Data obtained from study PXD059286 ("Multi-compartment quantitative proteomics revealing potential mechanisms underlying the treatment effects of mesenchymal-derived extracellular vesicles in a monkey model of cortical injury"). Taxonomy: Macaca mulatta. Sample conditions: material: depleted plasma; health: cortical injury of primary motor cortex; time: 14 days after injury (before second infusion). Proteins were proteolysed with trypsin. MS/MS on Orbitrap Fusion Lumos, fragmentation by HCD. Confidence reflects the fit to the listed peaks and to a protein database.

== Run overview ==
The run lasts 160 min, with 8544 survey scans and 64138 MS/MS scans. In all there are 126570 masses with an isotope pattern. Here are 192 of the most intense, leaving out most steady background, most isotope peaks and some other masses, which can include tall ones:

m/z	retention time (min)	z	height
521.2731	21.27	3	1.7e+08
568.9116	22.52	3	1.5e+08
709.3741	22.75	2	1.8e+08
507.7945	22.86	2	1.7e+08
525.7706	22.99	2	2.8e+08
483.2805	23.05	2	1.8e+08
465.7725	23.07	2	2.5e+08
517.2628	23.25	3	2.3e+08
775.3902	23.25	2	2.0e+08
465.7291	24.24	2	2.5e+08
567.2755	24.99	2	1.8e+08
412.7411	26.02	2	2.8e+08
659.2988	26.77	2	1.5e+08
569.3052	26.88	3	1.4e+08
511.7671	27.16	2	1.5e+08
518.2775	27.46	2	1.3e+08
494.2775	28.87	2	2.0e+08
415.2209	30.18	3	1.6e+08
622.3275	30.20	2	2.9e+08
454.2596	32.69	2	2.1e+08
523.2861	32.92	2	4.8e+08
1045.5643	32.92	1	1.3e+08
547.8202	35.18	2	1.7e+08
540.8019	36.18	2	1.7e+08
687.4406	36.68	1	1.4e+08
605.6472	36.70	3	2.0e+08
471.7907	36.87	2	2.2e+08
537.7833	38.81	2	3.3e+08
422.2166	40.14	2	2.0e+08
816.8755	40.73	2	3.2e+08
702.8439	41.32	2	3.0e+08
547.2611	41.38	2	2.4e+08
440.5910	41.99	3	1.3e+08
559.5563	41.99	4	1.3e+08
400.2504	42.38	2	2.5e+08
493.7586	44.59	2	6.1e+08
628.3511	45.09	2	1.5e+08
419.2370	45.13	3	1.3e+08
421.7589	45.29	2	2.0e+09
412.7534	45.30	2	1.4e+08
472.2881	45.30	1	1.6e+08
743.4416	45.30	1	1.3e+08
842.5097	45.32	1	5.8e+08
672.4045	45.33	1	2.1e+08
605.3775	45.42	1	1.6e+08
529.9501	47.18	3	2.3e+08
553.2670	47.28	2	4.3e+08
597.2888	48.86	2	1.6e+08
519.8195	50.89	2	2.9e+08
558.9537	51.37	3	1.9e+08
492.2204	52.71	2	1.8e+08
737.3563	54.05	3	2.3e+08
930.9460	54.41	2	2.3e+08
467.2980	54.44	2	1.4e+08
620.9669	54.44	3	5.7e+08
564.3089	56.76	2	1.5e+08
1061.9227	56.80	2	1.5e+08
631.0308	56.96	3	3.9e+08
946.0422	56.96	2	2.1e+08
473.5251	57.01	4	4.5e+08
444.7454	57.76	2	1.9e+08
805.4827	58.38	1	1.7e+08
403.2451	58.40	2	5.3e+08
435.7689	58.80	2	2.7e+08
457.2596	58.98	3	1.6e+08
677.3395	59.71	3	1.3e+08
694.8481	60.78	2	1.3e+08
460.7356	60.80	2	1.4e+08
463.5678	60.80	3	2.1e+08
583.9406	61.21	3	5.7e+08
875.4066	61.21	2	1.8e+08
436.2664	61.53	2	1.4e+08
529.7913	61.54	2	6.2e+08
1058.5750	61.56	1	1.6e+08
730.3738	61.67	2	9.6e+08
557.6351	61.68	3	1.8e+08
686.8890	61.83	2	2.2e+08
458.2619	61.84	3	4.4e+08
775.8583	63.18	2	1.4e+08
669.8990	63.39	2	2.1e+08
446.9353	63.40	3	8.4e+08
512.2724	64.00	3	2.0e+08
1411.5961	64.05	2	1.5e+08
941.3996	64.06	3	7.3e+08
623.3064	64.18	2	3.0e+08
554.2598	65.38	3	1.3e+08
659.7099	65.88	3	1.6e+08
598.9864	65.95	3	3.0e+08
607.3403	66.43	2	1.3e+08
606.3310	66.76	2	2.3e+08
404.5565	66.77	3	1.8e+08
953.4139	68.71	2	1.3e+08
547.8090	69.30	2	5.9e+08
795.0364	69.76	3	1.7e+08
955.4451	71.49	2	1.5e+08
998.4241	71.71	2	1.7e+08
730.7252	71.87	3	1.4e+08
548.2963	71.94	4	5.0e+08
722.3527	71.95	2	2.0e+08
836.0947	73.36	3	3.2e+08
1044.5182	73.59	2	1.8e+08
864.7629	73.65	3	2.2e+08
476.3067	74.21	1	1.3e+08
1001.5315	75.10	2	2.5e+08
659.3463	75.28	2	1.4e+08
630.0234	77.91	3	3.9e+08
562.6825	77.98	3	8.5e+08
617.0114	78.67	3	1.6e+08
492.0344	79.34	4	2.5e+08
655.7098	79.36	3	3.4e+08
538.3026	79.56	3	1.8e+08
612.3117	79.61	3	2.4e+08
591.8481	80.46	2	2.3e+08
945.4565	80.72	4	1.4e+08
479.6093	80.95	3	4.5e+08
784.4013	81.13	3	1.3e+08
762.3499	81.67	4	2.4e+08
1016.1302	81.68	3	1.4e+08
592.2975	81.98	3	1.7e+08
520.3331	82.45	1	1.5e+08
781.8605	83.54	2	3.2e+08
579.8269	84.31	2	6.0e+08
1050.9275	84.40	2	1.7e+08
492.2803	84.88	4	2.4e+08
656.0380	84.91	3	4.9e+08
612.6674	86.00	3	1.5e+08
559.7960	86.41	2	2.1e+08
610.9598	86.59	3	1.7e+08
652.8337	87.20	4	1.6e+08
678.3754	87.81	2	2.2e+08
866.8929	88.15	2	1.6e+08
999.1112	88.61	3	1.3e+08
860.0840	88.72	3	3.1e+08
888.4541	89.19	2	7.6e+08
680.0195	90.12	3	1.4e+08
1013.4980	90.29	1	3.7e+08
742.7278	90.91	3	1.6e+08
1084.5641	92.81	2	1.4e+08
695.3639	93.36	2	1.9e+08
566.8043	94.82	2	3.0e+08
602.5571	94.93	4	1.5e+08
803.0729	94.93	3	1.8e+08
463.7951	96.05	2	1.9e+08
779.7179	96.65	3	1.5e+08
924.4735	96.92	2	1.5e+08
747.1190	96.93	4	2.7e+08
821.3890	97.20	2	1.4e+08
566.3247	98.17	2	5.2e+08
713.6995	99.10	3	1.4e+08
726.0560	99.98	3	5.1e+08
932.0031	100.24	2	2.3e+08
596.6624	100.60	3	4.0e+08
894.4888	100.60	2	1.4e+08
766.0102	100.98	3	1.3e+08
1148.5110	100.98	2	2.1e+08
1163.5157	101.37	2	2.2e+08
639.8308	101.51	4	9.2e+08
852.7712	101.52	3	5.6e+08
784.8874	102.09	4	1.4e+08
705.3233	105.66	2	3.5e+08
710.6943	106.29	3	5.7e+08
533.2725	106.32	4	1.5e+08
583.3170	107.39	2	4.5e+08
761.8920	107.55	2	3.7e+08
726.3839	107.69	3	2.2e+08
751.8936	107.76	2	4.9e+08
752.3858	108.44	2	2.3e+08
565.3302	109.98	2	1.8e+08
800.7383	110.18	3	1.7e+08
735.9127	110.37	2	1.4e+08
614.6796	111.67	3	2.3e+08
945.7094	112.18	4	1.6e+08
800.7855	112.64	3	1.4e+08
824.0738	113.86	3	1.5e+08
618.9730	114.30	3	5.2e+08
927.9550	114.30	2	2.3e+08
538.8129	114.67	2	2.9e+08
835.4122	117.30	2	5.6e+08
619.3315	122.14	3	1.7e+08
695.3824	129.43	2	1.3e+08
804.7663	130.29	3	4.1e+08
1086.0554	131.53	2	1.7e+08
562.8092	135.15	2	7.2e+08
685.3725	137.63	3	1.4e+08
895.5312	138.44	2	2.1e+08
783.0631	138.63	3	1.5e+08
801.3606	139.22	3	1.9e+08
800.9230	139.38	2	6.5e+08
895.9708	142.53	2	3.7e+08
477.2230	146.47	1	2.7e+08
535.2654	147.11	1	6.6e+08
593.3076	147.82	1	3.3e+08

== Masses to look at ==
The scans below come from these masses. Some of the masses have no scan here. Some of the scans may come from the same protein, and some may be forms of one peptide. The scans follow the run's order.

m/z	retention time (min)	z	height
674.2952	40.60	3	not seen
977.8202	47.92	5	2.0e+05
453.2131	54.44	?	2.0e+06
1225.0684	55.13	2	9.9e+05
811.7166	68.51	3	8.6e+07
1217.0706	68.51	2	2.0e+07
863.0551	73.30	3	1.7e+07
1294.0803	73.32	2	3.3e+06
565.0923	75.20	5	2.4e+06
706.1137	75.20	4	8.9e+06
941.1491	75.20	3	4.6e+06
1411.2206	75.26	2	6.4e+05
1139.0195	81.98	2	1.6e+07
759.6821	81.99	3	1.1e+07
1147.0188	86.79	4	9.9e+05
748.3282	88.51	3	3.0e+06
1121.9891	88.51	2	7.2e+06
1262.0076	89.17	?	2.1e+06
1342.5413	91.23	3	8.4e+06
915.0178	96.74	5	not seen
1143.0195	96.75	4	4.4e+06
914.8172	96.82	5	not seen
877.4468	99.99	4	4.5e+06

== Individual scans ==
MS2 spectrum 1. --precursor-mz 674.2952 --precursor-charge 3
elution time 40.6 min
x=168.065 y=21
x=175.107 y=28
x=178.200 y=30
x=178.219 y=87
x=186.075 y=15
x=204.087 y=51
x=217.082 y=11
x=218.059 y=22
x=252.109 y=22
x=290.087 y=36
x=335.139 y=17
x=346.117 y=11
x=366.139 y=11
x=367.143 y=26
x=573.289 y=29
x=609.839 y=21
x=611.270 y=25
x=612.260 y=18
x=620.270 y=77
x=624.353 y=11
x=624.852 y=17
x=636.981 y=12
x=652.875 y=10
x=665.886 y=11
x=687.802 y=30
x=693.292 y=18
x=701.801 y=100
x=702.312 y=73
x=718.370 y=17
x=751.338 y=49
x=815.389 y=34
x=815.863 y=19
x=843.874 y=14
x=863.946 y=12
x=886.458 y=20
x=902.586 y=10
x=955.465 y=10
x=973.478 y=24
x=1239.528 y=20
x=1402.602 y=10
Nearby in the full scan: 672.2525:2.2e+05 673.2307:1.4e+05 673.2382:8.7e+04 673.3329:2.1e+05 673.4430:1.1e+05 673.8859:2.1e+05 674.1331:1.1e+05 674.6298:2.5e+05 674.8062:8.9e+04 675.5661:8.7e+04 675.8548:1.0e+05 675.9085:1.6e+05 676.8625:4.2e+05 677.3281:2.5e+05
Sequence: NHC(cam)QNRDVSQYVQGC(cam)GV
Match confidence: highly likely
Protein: Lysozyme C (LYZ, P30201)
Interpreted peaks: 175.107 y2, 252.109 b2, 335.139 y3, 346.117 internal-QGC(cam), 620.270 b10++, 693.292 b11-NH3++, 701.801 b11++, 751.338 b12++, 843.874 b14++, 1239.528 b10, 1402.602 b11

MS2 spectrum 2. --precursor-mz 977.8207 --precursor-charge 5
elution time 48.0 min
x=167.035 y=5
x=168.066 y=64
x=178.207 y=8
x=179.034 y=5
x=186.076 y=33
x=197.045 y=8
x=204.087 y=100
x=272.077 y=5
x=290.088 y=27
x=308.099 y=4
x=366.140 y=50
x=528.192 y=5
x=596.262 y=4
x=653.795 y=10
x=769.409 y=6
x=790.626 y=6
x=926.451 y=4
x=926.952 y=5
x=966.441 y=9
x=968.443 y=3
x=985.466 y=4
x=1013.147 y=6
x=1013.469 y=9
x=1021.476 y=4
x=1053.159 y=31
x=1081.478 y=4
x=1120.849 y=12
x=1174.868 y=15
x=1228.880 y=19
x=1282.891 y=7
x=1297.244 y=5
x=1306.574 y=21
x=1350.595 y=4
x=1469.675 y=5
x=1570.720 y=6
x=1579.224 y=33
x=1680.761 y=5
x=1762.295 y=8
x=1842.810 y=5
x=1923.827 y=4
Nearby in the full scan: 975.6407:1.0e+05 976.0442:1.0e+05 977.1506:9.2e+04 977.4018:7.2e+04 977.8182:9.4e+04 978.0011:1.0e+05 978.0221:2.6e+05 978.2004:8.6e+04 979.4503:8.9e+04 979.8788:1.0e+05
Sequence: unknown

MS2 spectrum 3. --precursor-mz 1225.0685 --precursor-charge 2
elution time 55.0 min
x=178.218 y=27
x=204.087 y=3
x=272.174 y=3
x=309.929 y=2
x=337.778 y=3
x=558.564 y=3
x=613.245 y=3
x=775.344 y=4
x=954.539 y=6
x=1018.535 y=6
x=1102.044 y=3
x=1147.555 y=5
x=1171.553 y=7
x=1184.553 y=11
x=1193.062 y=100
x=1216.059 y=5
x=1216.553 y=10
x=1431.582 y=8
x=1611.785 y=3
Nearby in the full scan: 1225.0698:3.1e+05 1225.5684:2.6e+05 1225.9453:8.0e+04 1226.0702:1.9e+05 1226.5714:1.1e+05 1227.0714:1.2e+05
Sequence: REEC(cam)SIPVC(cam)GQDQVTVAM(ox)TPR
Match confidence: about even
Protein: Prothrombin (EGK_06305, G7NDG8), if the peptide is right
Interpreted peaks: 272.174 y2, 775.344 b6, 954.539 y9-CH4SO, 1018.535 y9, 1193.062 precursor-CH4SO++, 1216.059 precursor-H2O++, 1216.553 precursor-NH3++, 1431.582 b12

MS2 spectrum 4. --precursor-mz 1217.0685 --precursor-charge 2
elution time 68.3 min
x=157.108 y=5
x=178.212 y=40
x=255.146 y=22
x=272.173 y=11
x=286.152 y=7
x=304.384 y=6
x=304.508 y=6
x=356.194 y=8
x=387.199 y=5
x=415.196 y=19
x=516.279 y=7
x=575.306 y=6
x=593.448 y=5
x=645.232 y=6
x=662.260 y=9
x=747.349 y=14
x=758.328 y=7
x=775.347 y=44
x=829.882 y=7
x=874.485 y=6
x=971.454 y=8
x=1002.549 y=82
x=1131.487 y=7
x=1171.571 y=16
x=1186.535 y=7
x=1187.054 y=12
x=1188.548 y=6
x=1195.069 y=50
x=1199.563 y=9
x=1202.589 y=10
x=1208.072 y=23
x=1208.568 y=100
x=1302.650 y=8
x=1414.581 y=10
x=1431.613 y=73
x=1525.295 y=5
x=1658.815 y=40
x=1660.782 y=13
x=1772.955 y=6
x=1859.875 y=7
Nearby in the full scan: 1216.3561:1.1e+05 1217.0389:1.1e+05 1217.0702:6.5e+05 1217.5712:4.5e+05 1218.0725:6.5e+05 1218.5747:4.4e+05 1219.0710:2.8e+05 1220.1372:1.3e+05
Sequence: REEC(cam)SIPVC(cam)GQDQVTVAMTPR
Match confidence: almost certain
Protein: Prothrombin (EGK_06305, G7NDG8)
Interpreted peaks: 157.108 y1-H2O, 255.146 y2-NH3, 272.173 y2, 286.152 b2, 356.194 y3-NH3, 387.199 a3, 415.196 b3, 575.306 y5, 645.232 b5-NH3, 662.260 b5, 747.349 a6, 758.328 b6-NH3, 775.347 b6, 829.882 b14++, 874.485 y8, 971.454 b8, 1002.549 y9, 1131.487 b9, 1208.072 precursor-H2O++, 1208.568 precursor-NH3++, 1302.650 y12, 1414.581 b12-NH3, 1431.613 b12, 1658.815 y15

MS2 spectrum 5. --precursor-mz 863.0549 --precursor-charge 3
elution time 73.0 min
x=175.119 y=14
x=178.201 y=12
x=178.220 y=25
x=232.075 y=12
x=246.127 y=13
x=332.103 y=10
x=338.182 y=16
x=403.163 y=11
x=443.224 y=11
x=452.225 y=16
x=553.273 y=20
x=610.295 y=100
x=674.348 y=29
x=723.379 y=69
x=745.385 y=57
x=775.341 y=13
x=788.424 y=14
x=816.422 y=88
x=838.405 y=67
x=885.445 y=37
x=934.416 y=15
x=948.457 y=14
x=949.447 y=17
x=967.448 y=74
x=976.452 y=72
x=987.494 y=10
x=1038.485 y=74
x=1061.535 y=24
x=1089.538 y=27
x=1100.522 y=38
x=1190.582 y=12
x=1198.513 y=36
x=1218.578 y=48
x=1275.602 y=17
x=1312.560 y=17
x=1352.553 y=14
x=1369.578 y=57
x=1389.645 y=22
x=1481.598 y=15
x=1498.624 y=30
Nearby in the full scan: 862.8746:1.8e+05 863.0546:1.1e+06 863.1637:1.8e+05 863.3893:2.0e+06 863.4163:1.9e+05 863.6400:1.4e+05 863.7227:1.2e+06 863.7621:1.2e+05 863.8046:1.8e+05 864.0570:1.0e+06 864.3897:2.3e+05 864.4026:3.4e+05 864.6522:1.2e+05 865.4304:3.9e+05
Sequence: TSRDTLAAC(cam)LEGNC(cam)AEDLGTNYR
Match confidence: almost certain
Protein: Prothrombin (EGK_06305, G7NDG8)
Interpreted peaks: 175.119 y1, 232.075 internal-AC(cam), 332.103 internal-GNC(cam), 338.182 y2, 403.163 internal-C(cam)LE, 452.225 y3, 553.273 y4, 610.295 y5, 674.348 b6, 723.379 y6, 745.385 b7, 775.341 b14++, 788.424 a8, 816.422 b8, 838.405 y7, 948.457 a9, 949.447 y8-H2O, 967.448 y8, 976.452 b9, 1038.485 y9, 1061.535 a10, 1089.538 b10, 1190.582 a11, 1198.513 y10, 1218.578 b11, 1275.602 b12, 1312.560 y11, 1352.553 y12-NH3, 1369.578 y12, 1389.645 b13, 1481.598 y13-NH3, 1498.624 y13

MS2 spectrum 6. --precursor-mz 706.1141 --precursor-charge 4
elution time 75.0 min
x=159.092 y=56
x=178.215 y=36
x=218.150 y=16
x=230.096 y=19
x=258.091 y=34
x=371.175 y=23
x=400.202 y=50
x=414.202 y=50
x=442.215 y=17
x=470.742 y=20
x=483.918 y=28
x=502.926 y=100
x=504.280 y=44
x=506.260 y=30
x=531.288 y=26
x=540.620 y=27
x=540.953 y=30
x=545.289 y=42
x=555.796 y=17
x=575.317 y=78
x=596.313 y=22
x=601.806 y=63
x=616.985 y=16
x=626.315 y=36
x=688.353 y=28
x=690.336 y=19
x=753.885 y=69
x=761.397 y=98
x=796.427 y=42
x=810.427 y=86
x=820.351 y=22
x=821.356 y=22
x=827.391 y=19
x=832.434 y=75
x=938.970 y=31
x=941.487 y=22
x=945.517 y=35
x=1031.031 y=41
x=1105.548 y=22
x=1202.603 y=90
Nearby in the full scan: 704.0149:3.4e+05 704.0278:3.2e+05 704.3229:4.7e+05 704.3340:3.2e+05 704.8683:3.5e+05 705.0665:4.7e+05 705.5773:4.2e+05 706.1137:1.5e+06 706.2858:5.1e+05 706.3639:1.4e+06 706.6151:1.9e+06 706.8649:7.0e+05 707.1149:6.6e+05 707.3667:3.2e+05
Sequence: GRQYQGHLAVTTHGLPC(cam)LAWASAQAK
Match confidence: almost certain
Protein: Prothrombin (EGK_06305, G7NDG8)
Interpreted peaks: 159.092 immonium W, 218.150 y2, 230.096 internal-PC(cam)-CO, 258.091 internal-PC(cam), 371.175 internal-LPC(cam), 414.202 b7++, 442.215 internal-PC(cam)LA, 470.742 b8++, 483.918 b13+++, 502.926 b14+++, 504.280 y5, 506.260 b9++, 540.620 b15+++, 540.953 b15+++ M+1, 555.796 b10++, 575.317 y6, 601.806 y11++, 626.315 b17+++, 690.336 b6, 753.885 b14++, 761.397 y7, 810.427 b15++, 827.391 b7, 832.434 y8, 938.970 b17++, 941.487 y18++, 945.517 y9, 1031.031 b19++, 1105.548 y10, 1202.603 y11

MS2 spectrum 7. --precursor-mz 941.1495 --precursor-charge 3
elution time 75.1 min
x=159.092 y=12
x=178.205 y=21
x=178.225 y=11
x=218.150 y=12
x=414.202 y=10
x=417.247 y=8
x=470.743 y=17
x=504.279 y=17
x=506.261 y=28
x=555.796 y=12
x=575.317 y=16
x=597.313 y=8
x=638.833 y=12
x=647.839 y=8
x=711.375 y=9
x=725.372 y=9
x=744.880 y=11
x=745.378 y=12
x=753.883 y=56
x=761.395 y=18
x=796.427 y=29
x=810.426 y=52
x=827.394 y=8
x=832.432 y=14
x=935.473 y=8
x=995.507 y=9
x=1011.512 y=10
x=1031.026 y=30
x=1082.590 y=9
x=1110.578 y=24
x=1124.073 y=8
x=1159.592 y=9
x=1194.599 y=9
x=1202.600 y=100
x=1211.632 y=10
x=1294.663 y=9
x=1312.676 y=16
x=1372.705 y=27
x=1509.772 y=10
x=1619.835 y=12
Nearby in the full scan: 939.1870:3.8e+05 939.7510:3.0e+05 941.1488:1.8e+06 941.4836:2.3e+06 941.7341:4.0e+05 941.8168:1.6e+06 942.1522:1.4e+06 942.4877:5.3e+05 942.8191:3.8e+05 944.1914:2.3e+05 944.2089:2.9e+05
Same neutral mass as scan 6, in a different charge state and at about the same time. The peaks in common include that scan's b15++, b19++, y2, y5, y6, y7, y8 and y11.
Sequence: GRQYQGHLAVTTHGLPC(cam)LAWASAQAK
Match confidence: almost certain
Protein: Prothrombin (EGK_06305, G7NDG8)
Interpreted peaks: 159.092 immonium W, 218.150 y2, 414.202 b7++, 417.247 y4, 470.743 b8++, 504.279 y5, 506.261 b9++, 555.796 b10++, 575.317 y6, 597.313 b11-H2O++, 647.839 b12-H2O++, 725.372 b13++, 744.880 b14-H2O++, 745.378 b14-H2O++ M+1, 753.883 b14++, 761.395 y7, 810.426 b15++, 827.394 b7, 832.432 y8, 935.473 precursor-NH3+++, 995.507 b18++, 1011.512 b9, 1031.026 b19++, 1082.590 a10, 1110.578 b10, 1124.073 b20++, 1159.592 b21++, 1194.599 b11-NH3, 1202.600 y11, 1211.632 b11, 1294.663 b12-H2O, 1312.676 b12, 1372.705 y13, 1509.772 y14, 1619.835 b15

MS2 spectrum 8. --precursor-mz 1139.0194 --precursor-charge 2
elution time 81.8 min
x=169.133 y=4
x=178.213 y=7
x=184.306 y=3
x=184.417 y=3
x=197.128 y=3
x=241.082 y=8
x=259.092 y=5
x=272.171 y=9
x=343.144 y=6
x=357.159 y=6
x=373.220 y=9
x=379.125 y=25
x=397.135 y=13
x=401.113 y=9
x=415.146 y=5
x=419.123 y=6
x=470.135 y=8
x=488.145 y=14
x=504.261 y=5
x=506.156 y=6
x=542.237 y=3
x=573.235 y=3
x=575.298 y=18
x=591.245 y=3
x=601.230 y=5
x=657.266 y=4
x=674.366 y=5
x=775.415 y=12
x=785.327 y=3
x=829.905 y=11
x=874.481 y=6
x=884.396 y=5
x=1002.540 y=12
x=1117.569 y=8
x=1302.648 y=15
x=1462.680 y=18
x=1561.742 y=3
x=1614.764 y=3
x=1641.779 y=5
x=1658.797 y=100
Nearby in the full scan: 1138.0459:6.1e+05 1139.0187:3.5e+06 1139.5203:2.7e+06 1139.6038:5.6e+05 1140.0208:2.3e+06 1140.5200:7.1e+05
Against scan 4, this peptide measures about 156.10 Da lighter. Recurring here: scan 4's y2, y5, y8, y9, y12 and y15. Shifted by that mass: that scan's b3 to 259.092 (b2 here), b5 to 506.156 (b4 here).
Sequence: EEC(cam)SIPVC(cam)GQDQVTVAMTPR
Match confidence: almost certain
Protein: Prothrombin (EGK_06305, G7NDG8)
Interpreted peaks: 169.133 internal-PV-CO, 197.128 internal-PV, 241.082 b2-H2O, 259.092 b2, 272.171 y2, 357.159 internal-PVC(cam), 373.220 y3, 401.113 b3-H2O, 419.123 b3, 488.145 b4-H2O, 504.261 y4, 506.156 b4, 542.237 internal-PVC(cam)GQ, 575.298 y5, 601.230 b5-H2O, 657.266 internal-PVC(cam)GQD, 674.366 y6, 775.415 y7, 829.905 y15++, 874.481 y8, 1002.540 y9, 1117.569 y10, 1302.648 y12, 1462.680 y13, 1561.742 y14, 1641.779 y15-NH3, 1658.797 y15

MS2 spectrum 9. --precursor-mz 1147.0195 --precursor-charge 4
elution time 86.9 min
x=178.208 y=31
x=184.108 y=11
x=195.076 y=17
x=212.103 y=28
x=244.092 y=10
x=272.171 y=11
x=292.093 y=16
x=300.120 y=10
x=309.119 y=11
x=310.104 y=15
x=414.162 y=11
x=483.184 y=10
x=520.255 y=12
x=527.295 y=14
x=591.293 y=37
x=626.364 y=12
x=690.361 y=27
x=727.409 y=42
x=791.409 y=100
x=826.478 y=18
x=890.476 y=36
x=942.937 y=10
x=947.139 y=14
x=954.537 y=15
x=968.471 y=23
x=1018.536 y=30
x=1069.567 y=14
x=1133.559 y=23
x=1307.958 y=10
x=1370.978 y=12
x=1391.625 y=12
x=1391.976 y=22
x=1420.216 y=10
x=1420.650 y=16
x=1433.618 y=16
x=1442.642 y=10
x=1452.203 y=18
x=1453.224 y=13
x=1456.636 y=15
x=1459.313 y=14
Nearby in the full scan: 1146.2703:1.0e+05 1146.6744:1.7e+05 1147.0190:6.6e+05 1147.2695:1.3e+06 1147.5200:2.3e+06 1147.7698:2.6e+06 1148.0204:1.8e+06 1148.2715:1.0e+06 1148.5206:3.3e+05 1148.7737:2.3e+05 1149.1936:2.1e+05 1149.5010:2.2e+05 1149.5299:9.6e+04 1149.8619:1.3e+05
Sequence: NPDSSTTGPWC(cam)YTTDPTVRREEC(cam)SIPVC(cam)GQDQVTVAM(ox)TPR
Match confidence: highly likely
Protein: Prothrombin (EGK_06305, G7NDG8)
Interpreted peaks: 184.108 a2, 195.076 b2-NH3, 212.103 b2, 244.092 internal-QD, 272.171 y2, 300.120 internal-PDS, 309.119 b3-H2O, 310.104 b3-NH3, 414.162 b4, 483.184 b5-H2O, 520.255 y4, 527.295 y5-CH4SO, 591.293 y5, 626.364 y6-CH4SO, 690.361 y6, 727.409 y7-CH4SO, 791.409 y7, 826.478 y8-CH4SO, 890.476 y8, 954.537 y9-CH4SO, 1018.536 y9, 1069.567 y10-CH4SO, 1133.559 y10

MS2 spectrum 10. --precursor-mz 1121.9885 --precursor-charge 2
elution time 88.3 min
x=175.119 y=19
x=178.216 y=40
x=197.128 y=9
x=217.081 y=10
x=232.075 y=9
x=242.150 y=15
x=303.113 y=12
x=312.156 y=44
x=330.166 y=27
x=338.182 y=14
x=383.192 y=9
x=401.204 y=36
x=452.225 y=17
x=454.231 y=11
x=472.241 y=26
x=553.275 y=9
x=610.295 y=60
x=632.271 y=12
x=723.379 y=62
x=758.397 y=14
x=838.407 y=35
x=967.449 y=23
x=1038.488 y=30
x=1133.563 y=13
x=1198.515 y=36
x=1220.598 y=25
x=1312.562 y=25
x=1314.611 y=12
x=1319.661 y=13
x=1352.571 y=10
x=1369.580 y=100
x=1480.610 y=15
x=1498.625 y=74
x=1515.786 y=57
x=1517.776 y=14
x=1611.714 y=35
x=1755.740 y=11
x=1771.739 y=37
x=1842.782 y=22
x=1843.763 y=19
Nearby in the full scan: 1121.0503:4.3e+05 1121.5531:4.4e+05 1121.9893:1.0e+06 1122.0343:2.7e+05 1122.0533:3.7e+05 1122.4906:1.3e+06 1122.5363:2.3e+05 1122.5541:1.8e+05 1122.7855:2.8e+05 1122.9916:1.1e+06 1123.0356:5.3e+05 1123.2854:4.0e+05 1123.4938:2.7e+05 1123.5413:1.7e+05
Against scan 5, this peptide measures about 344.18 Da lighter. Shared peaks include that scan's y6, y7, y8, y9, y10, y11, y12 and y13. Moved by the same mass: that scan's b6 to 330.166 (b3 here), b7 to 401.204 (b4 here), b8 to 472.241 (b5 here), b9 to 632.271 (b6 here).
Sequence: DTLAAC(cam)LEGNC(cam)AEDLGTNYR
Match confidence: almost certain
Protein: Prothrombin (EGK_06305, G7NDG8)
Interpreted peaks: 175.119 y1, 217.081 b2, 232.075 internal-AC(cam), 303.113 internal-AAC(cam), 312.156 b3-H2O, 330.166 b3, 338.182 y2, 383.192 b4-H2O, 401.204 b4, 452.225 y3, 454.231 b5-H2O, 472.241 b5, 553.275 y4, 610.295 y5, 632.271 b6, 723.379 y6, 838.407 y7, 967.449 y8, 1038.488 y9, 1198.515 y10, 1312.562 y11, 1369.580 y12, 1480.610 y13-H2O, 1498.625 y13, 1611.714 y14, 1771.739 y15, 1842.782 y16

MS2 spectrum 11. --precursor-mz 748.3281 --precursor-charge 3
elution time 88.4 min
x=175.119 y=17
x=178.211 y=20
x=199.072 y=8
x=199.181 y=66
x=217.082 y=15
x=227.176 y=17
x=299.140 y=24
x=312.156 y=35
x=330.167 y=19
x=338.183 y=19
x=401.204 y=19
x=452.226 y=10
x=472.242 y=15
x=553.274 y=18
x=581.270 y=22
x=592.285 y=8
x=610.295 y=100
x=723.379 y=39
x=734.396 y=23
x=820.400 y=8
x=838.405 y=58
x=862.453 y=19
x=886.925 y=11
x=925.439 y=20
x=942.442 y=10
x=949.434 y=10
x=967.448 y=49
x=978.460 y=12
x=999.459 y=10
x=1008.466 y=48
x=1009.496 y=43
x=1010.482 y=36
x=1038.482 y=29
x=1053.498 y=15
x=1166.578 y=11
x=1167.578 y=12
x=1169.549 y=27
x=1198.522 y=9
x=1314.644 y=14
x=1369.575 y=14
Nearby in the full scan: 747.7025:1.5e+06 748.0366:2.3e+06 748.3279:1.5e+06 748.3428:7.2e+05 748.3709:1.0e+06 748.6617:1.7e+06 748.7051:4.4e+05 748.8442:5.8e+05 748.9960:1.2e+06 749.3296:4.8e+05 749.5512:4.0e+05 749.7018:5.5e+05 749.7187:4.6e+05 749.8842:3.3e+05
The same neutral mass as scan 10, at another charge and at about the same time. Recurring here: that scan's y4, y5, y6, y7, y8, y9, y10 and y12.
Sequence: DTLAAC(cam)LEGNC(cam)AEDLGTNYR
Match confidence: almost certain
Protein: Prothrombin (EGK_06305, G7NDG8)
Interpreted peaks: 175.119 y1, 199.072 b2-H2O, 217.082 b2, 312.156 b3-H2O, 330.167 b3, 338.183 y2, 401.204 b4, 452.226 y3, 472.242 b5, 553.274 y4, 592.285 y5-H2O, 610.295 y5, 723.379 y6, 820.400 y7-H2O, 838.405 y7, 949.434 y8-H2O, 967.448 y8, 1038.482 y9, 1198.522 y10, 1369.575 y12
Probable co-eluting peptide: LIDQYGTHFLQSGSLGGEYR, charge 3, m/z 747.70; its peaks: 227.176 b2, 581.270 y5, 925.439 y9, 1053.498 y10, 1166.578 y11

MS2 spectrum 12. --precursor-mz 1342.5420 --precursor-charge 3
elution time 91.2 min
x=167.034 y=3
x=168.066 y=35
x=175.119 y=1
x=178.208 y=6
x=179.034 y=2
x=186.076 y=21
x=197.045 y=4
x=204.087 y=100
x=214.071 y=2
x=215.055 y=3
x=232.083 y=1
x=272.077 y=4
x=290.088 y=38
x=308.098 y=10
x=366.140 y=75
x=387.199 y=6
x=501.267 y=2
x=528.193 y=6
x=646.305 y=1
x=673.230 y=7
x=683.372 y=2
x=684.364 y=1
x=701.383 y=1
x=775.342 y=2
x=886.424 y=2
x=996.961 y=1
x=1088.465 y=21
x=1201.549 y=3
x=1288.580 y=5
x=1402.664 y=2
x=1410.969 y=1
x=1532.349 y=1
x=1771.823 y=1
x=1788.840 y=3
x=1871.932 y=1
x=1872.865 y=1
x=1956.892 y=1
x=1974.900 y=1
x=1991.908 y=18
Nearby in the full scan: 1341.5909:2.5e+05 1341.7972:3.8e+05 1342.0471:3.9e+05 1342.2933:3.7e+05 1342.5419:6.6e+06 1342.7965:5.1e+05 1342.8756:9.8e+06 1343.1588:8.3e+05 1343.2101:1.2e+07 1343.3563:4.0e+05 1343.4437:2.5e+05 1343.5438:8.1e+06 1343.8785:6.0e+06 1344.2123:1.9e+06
Sequence: SSVN(HexNAc4Hex5NeuGc2)LSLPSEEC(cam)VPDR
Match confidence: highly likely
Protein: Prothrombin (EGK_06305, G7NDG8)
Interpreted peaks: 168.066 ox HexNAc-2H2O, 175.119 y1, 186.076 ox HexNAc-H2O, 204.087 ox HexNAc, 290.088 ox NeuGc-H2O, 308.098 ox NeuGc, 366.140 ox HexHexNAc, 387.199 y3, 501.267 b5, 528.193 ox Hex2HexNAc, 646.305 y5, 683.372 b7-H2O, 684.364 b7-NH3, 701.383 b7, 775.342 y6, 1088.465 y9, 1201.549 y10, 1288.580 y11, 1402.664 b13, 1788.840 Y0, 1991.908 Y1

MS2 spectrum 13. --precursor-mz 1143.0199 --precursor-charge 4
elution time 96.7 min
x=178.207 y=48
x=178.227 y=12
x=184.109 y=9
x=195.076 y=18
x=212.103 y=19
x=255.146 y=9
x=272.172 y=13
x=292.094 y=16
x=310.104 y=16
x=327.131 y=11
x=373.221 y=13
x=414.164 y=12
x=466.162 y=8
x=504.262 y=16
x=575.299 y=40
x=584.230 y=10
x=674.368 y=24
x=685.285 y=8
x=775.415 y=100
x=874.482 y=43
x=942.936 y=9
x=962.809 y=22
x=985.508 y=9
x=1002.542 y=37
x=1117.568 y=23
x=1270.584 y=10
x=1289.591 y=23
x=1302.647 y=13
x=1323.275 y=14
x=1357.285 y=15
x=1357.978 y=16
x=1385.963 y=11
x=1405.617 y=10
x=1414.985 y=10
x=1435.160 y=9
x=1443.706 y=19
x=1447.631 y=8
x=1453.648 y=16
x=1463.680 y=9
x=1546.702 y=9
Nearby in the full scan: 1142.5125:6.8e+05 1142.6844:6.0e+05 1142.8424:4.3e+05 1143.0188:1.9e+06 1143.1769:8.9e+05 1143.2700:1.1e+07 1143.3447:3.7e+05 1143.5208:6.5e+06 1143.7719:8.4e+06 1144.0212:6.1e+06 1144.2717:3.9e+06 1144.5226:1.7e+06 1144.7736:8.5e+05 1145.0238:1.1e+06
Relative to scan 9, the neutral mass is about 16.00 Da lighter. Shared peaks include that scan's b2, b4 and y2. Moved by the same mass: scan 9's y4 to 504.262, y5 to 575.299, y6 to 674.368, y7 to 775.415, y8 to 874.482.
Sequence: NPDSSTTGPWC(cam)YTTDPTVRREEC(cam)SIPVC(cam)GQDQVTVAMTPR
Match confidence: highly likely
Protein: Prothrombin (EGK_06305, G7NDG8)
Interpreted peaks: 184.109 a2, 195.076 b2-NH3, 212.103 b2, 255.146 y2-NH3, 272.172 y2, 310.104 b3-NH3, 327.131 b3, 373.221 y3, 414.164 b4, 504.262 y4, 575.299 y5, 584.230 b6-H2O, 674.368 y6, 685.285 b7-H2O, 775.415 y7, 874.482 y8, 962.809 y25+++, 985.508 y9-NH3, 1002.542 y9, 1117.568 y10, 1270.584 y32+++, 1289.591 y33+++, 1302.647 y12, 1323.275 y34+++, 1385.963 y36+++, 1414.985 y37+++, 1443.706 y25++, 1447.631 b25-NH3++

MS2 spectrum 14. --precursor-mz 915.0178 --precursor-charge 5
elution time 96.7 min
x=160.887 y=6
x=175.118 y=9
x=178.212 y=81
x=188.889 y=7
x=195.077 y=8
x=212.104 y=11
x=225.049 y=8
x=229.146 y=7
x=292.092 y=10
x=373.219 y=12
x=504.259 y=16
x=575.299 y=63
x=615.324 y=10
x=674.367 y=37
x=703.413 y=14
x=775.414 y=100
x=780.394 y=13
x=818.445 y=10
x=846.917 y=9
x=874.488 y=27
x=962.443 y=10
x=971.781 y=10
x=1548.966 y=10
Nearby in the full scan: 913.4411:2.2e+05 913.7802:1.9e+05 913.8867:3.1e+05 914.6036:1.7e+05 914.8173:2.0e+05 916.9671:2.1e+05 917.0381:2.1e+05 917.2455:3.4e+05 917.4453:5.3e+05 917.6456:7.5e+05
Sequence: NPDSSTTGPWC(cam)YTTDPTVRREEC(cam)SIPVC(cam)GQDQVTVAMTPR via the M+2 peak
Match confidence: about even
Protein: Prothrombin (EGK_06305, G7NDG8), if the peptide is right
Interpreted peaks: 175.118 y1, 195.077 b2-NH3, 212.104 b2, 373.219 y3, 504.259 y4, 575.299 y5, 674.367 y6, 775.414 y7, 874.488 y8

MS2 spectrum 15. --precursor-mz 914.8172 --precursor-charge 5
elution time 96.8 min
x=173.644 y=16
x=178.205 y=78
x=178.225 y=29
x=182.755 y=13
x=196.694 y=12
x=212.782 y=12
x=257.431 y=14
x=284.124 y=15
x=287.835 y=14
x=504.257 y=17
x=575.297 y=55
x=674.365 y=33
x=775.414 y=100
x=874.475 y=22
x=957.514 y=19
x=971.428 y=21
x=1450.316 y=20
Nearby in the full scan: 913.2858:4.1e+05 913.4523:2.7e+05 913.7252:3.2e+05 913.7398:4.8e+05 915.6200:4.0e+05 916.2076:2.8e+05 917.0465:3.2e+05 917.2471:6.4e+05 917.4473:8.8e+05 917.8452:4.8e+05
Sequence: NPDSSTTGPWC(cam)YTTDPTVRREEC(cam)SIPVC(cam)GQDQVTVAMTPR via the M+1 peak
Match confidence: about even
Protein: Prothrombin (EGK_06305, G7NDG8), if the peptide is right
Interpreted peaks: 504.257 y4, 575.297 y5, 674.365 y6, 775.414 y7, 874.475 y8

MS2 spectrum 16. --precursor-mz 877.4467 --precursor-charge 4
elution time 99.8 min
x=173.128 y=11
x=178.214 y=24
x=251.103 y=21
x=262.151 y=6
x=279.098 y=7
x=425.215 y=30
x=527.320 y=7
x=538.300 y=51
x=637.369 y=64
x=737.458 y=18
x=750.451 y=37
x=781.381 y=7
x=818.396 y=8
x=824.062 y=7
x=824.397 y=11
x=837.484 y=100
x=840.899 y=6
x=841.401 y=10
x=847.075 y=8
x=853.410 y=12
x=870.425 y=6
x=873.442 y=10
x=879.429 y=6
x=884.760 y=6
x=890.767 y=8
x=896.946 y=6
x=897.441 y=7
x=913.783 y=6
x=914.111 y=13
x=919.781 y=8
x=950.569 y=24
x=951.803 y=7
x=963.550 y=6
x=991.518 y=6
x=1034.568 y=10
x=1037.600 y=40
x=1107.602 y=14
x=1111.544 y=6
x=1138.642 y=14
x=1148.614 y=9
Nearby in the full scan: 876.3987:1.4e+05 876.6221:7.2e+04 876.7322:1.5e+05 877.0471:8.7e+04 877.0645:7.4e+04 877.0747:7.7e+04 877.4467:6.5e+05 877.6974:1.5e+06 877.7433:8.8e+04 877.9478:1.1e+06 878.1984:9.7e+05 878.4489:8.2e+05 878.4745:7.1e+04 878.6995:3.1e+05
Sequence: no reliable match

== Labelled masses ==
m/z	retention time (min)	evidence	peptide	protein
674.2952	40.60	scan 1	NHC(cam)QNRDVSQYVQGC(cam)GV	LYZ
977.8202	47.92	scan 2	no label	-
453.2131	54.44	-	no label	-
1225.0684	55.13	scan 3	REEC(cam)SIPVC(cam)GQDQVTVAM(ox)TPR (uncertain)	Prothrombin (G7NDG8), if the peptide is right
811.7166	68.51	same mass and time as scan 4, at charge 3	REEC(cam)SIPVC(cam)GQDQVTVAMTPR	Prothrombin (G7NDG8)
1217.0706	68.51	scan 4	REEC(cam)SIPVC(cam)GQDQVTVAMTPR	Prothrombin (G7NDG8)
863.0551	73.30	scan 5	TSRDTLAAC(cam)LEGNC(cam)AEDLGTNYR	Prothrombin (G7NDG8)
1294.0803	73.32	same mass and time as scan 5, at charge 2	TSRDTLAAC(cam)LEGNC(cam)AEDLGTNYR	Prothrombin (G7NDG8)
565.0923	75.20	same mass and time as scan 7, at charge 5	GRQYQGHLAVTTHGLPC(cam)LAWASAQAK	Prothrombin (G7NDG8)
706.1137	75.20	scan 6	GRQYQGHLAVTTHGLPC(cam)LAWASAQAK	Prothrombin (G7NDG8)
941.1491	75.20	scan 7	GRQYQGHLAVTTHGLPC(cam)LAWASAQAK	Prothrombin (G7NDG8)
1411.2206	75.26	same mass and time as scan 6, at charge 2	GRQYQGHLAVTTHGLPC(cam)LAWASAQAK	Prothrombin (G7NDG8)
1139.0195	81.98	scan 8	EEC(cam)SIPVC(cam)GQDQVTVAMTPR	Prothrombin (G7NDG8)
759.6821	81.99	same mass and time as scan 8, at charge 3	EEC(cam)SIPVC(cam)GQDQVTVAMTPR	Prothrombin (G7NDG8)
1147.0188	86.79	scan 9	NPDSSTTGPWC(cam)YTTDPTVRREEC(cam)SIPVC(cam)GQDQVTVAM(ox)TPR	Prothrombin (G7NDG8)
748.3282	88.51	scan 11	DTLAAC(cam)LEGNC(cam)AEDLGTNYR	Prothrombin (G7NDG8)
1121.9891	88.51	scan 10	DTLAAC(cam)LEGNC(cam)AEDLGTNYR	Prothrombin (G7NDG8)
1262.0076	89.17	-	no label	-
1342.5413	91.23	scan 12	SSVN(HexNAc4Hex5NeuGc2)LSLPSEEC(cam)VPDR	Prothrombin (G7NDG8)
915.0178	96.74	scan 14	NPDSSTTGPWC(cam)YTTDPTVRREEC(cam)SIPVC(cam)GQDQVTVAMTPR via the M+2 peak (uncertain)	Prothrombin (G7NDG8), if the peptide is right
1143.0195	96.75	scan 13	NPDSSTTGPWC(cam)YTTDPTVRREEC(cam)SIPVC(cam)GQDQVTVAMTPR	Prothrombin (G7NDG8)
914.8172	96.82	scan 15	NPDSSTTGPWC(cam)YTTDPTVRREEC(cam)SIPVC(cam)GQDQVTVAMTPR via the M+1 peak (uncertain)	Prothrombin (G7NDG8), if the peptide is right
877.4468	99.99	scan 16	no label	-

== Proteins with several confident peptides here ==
- Scans 4, 5, 6, 7, 8, 9, 10, 11, 12 and 13: 7 peptides of Prothrombin (EGK_06305, G7NDG8). These scans cover residues 96-118 and 160-241 of its 620 residues. Scans 3, 14 and 15 may belong here too.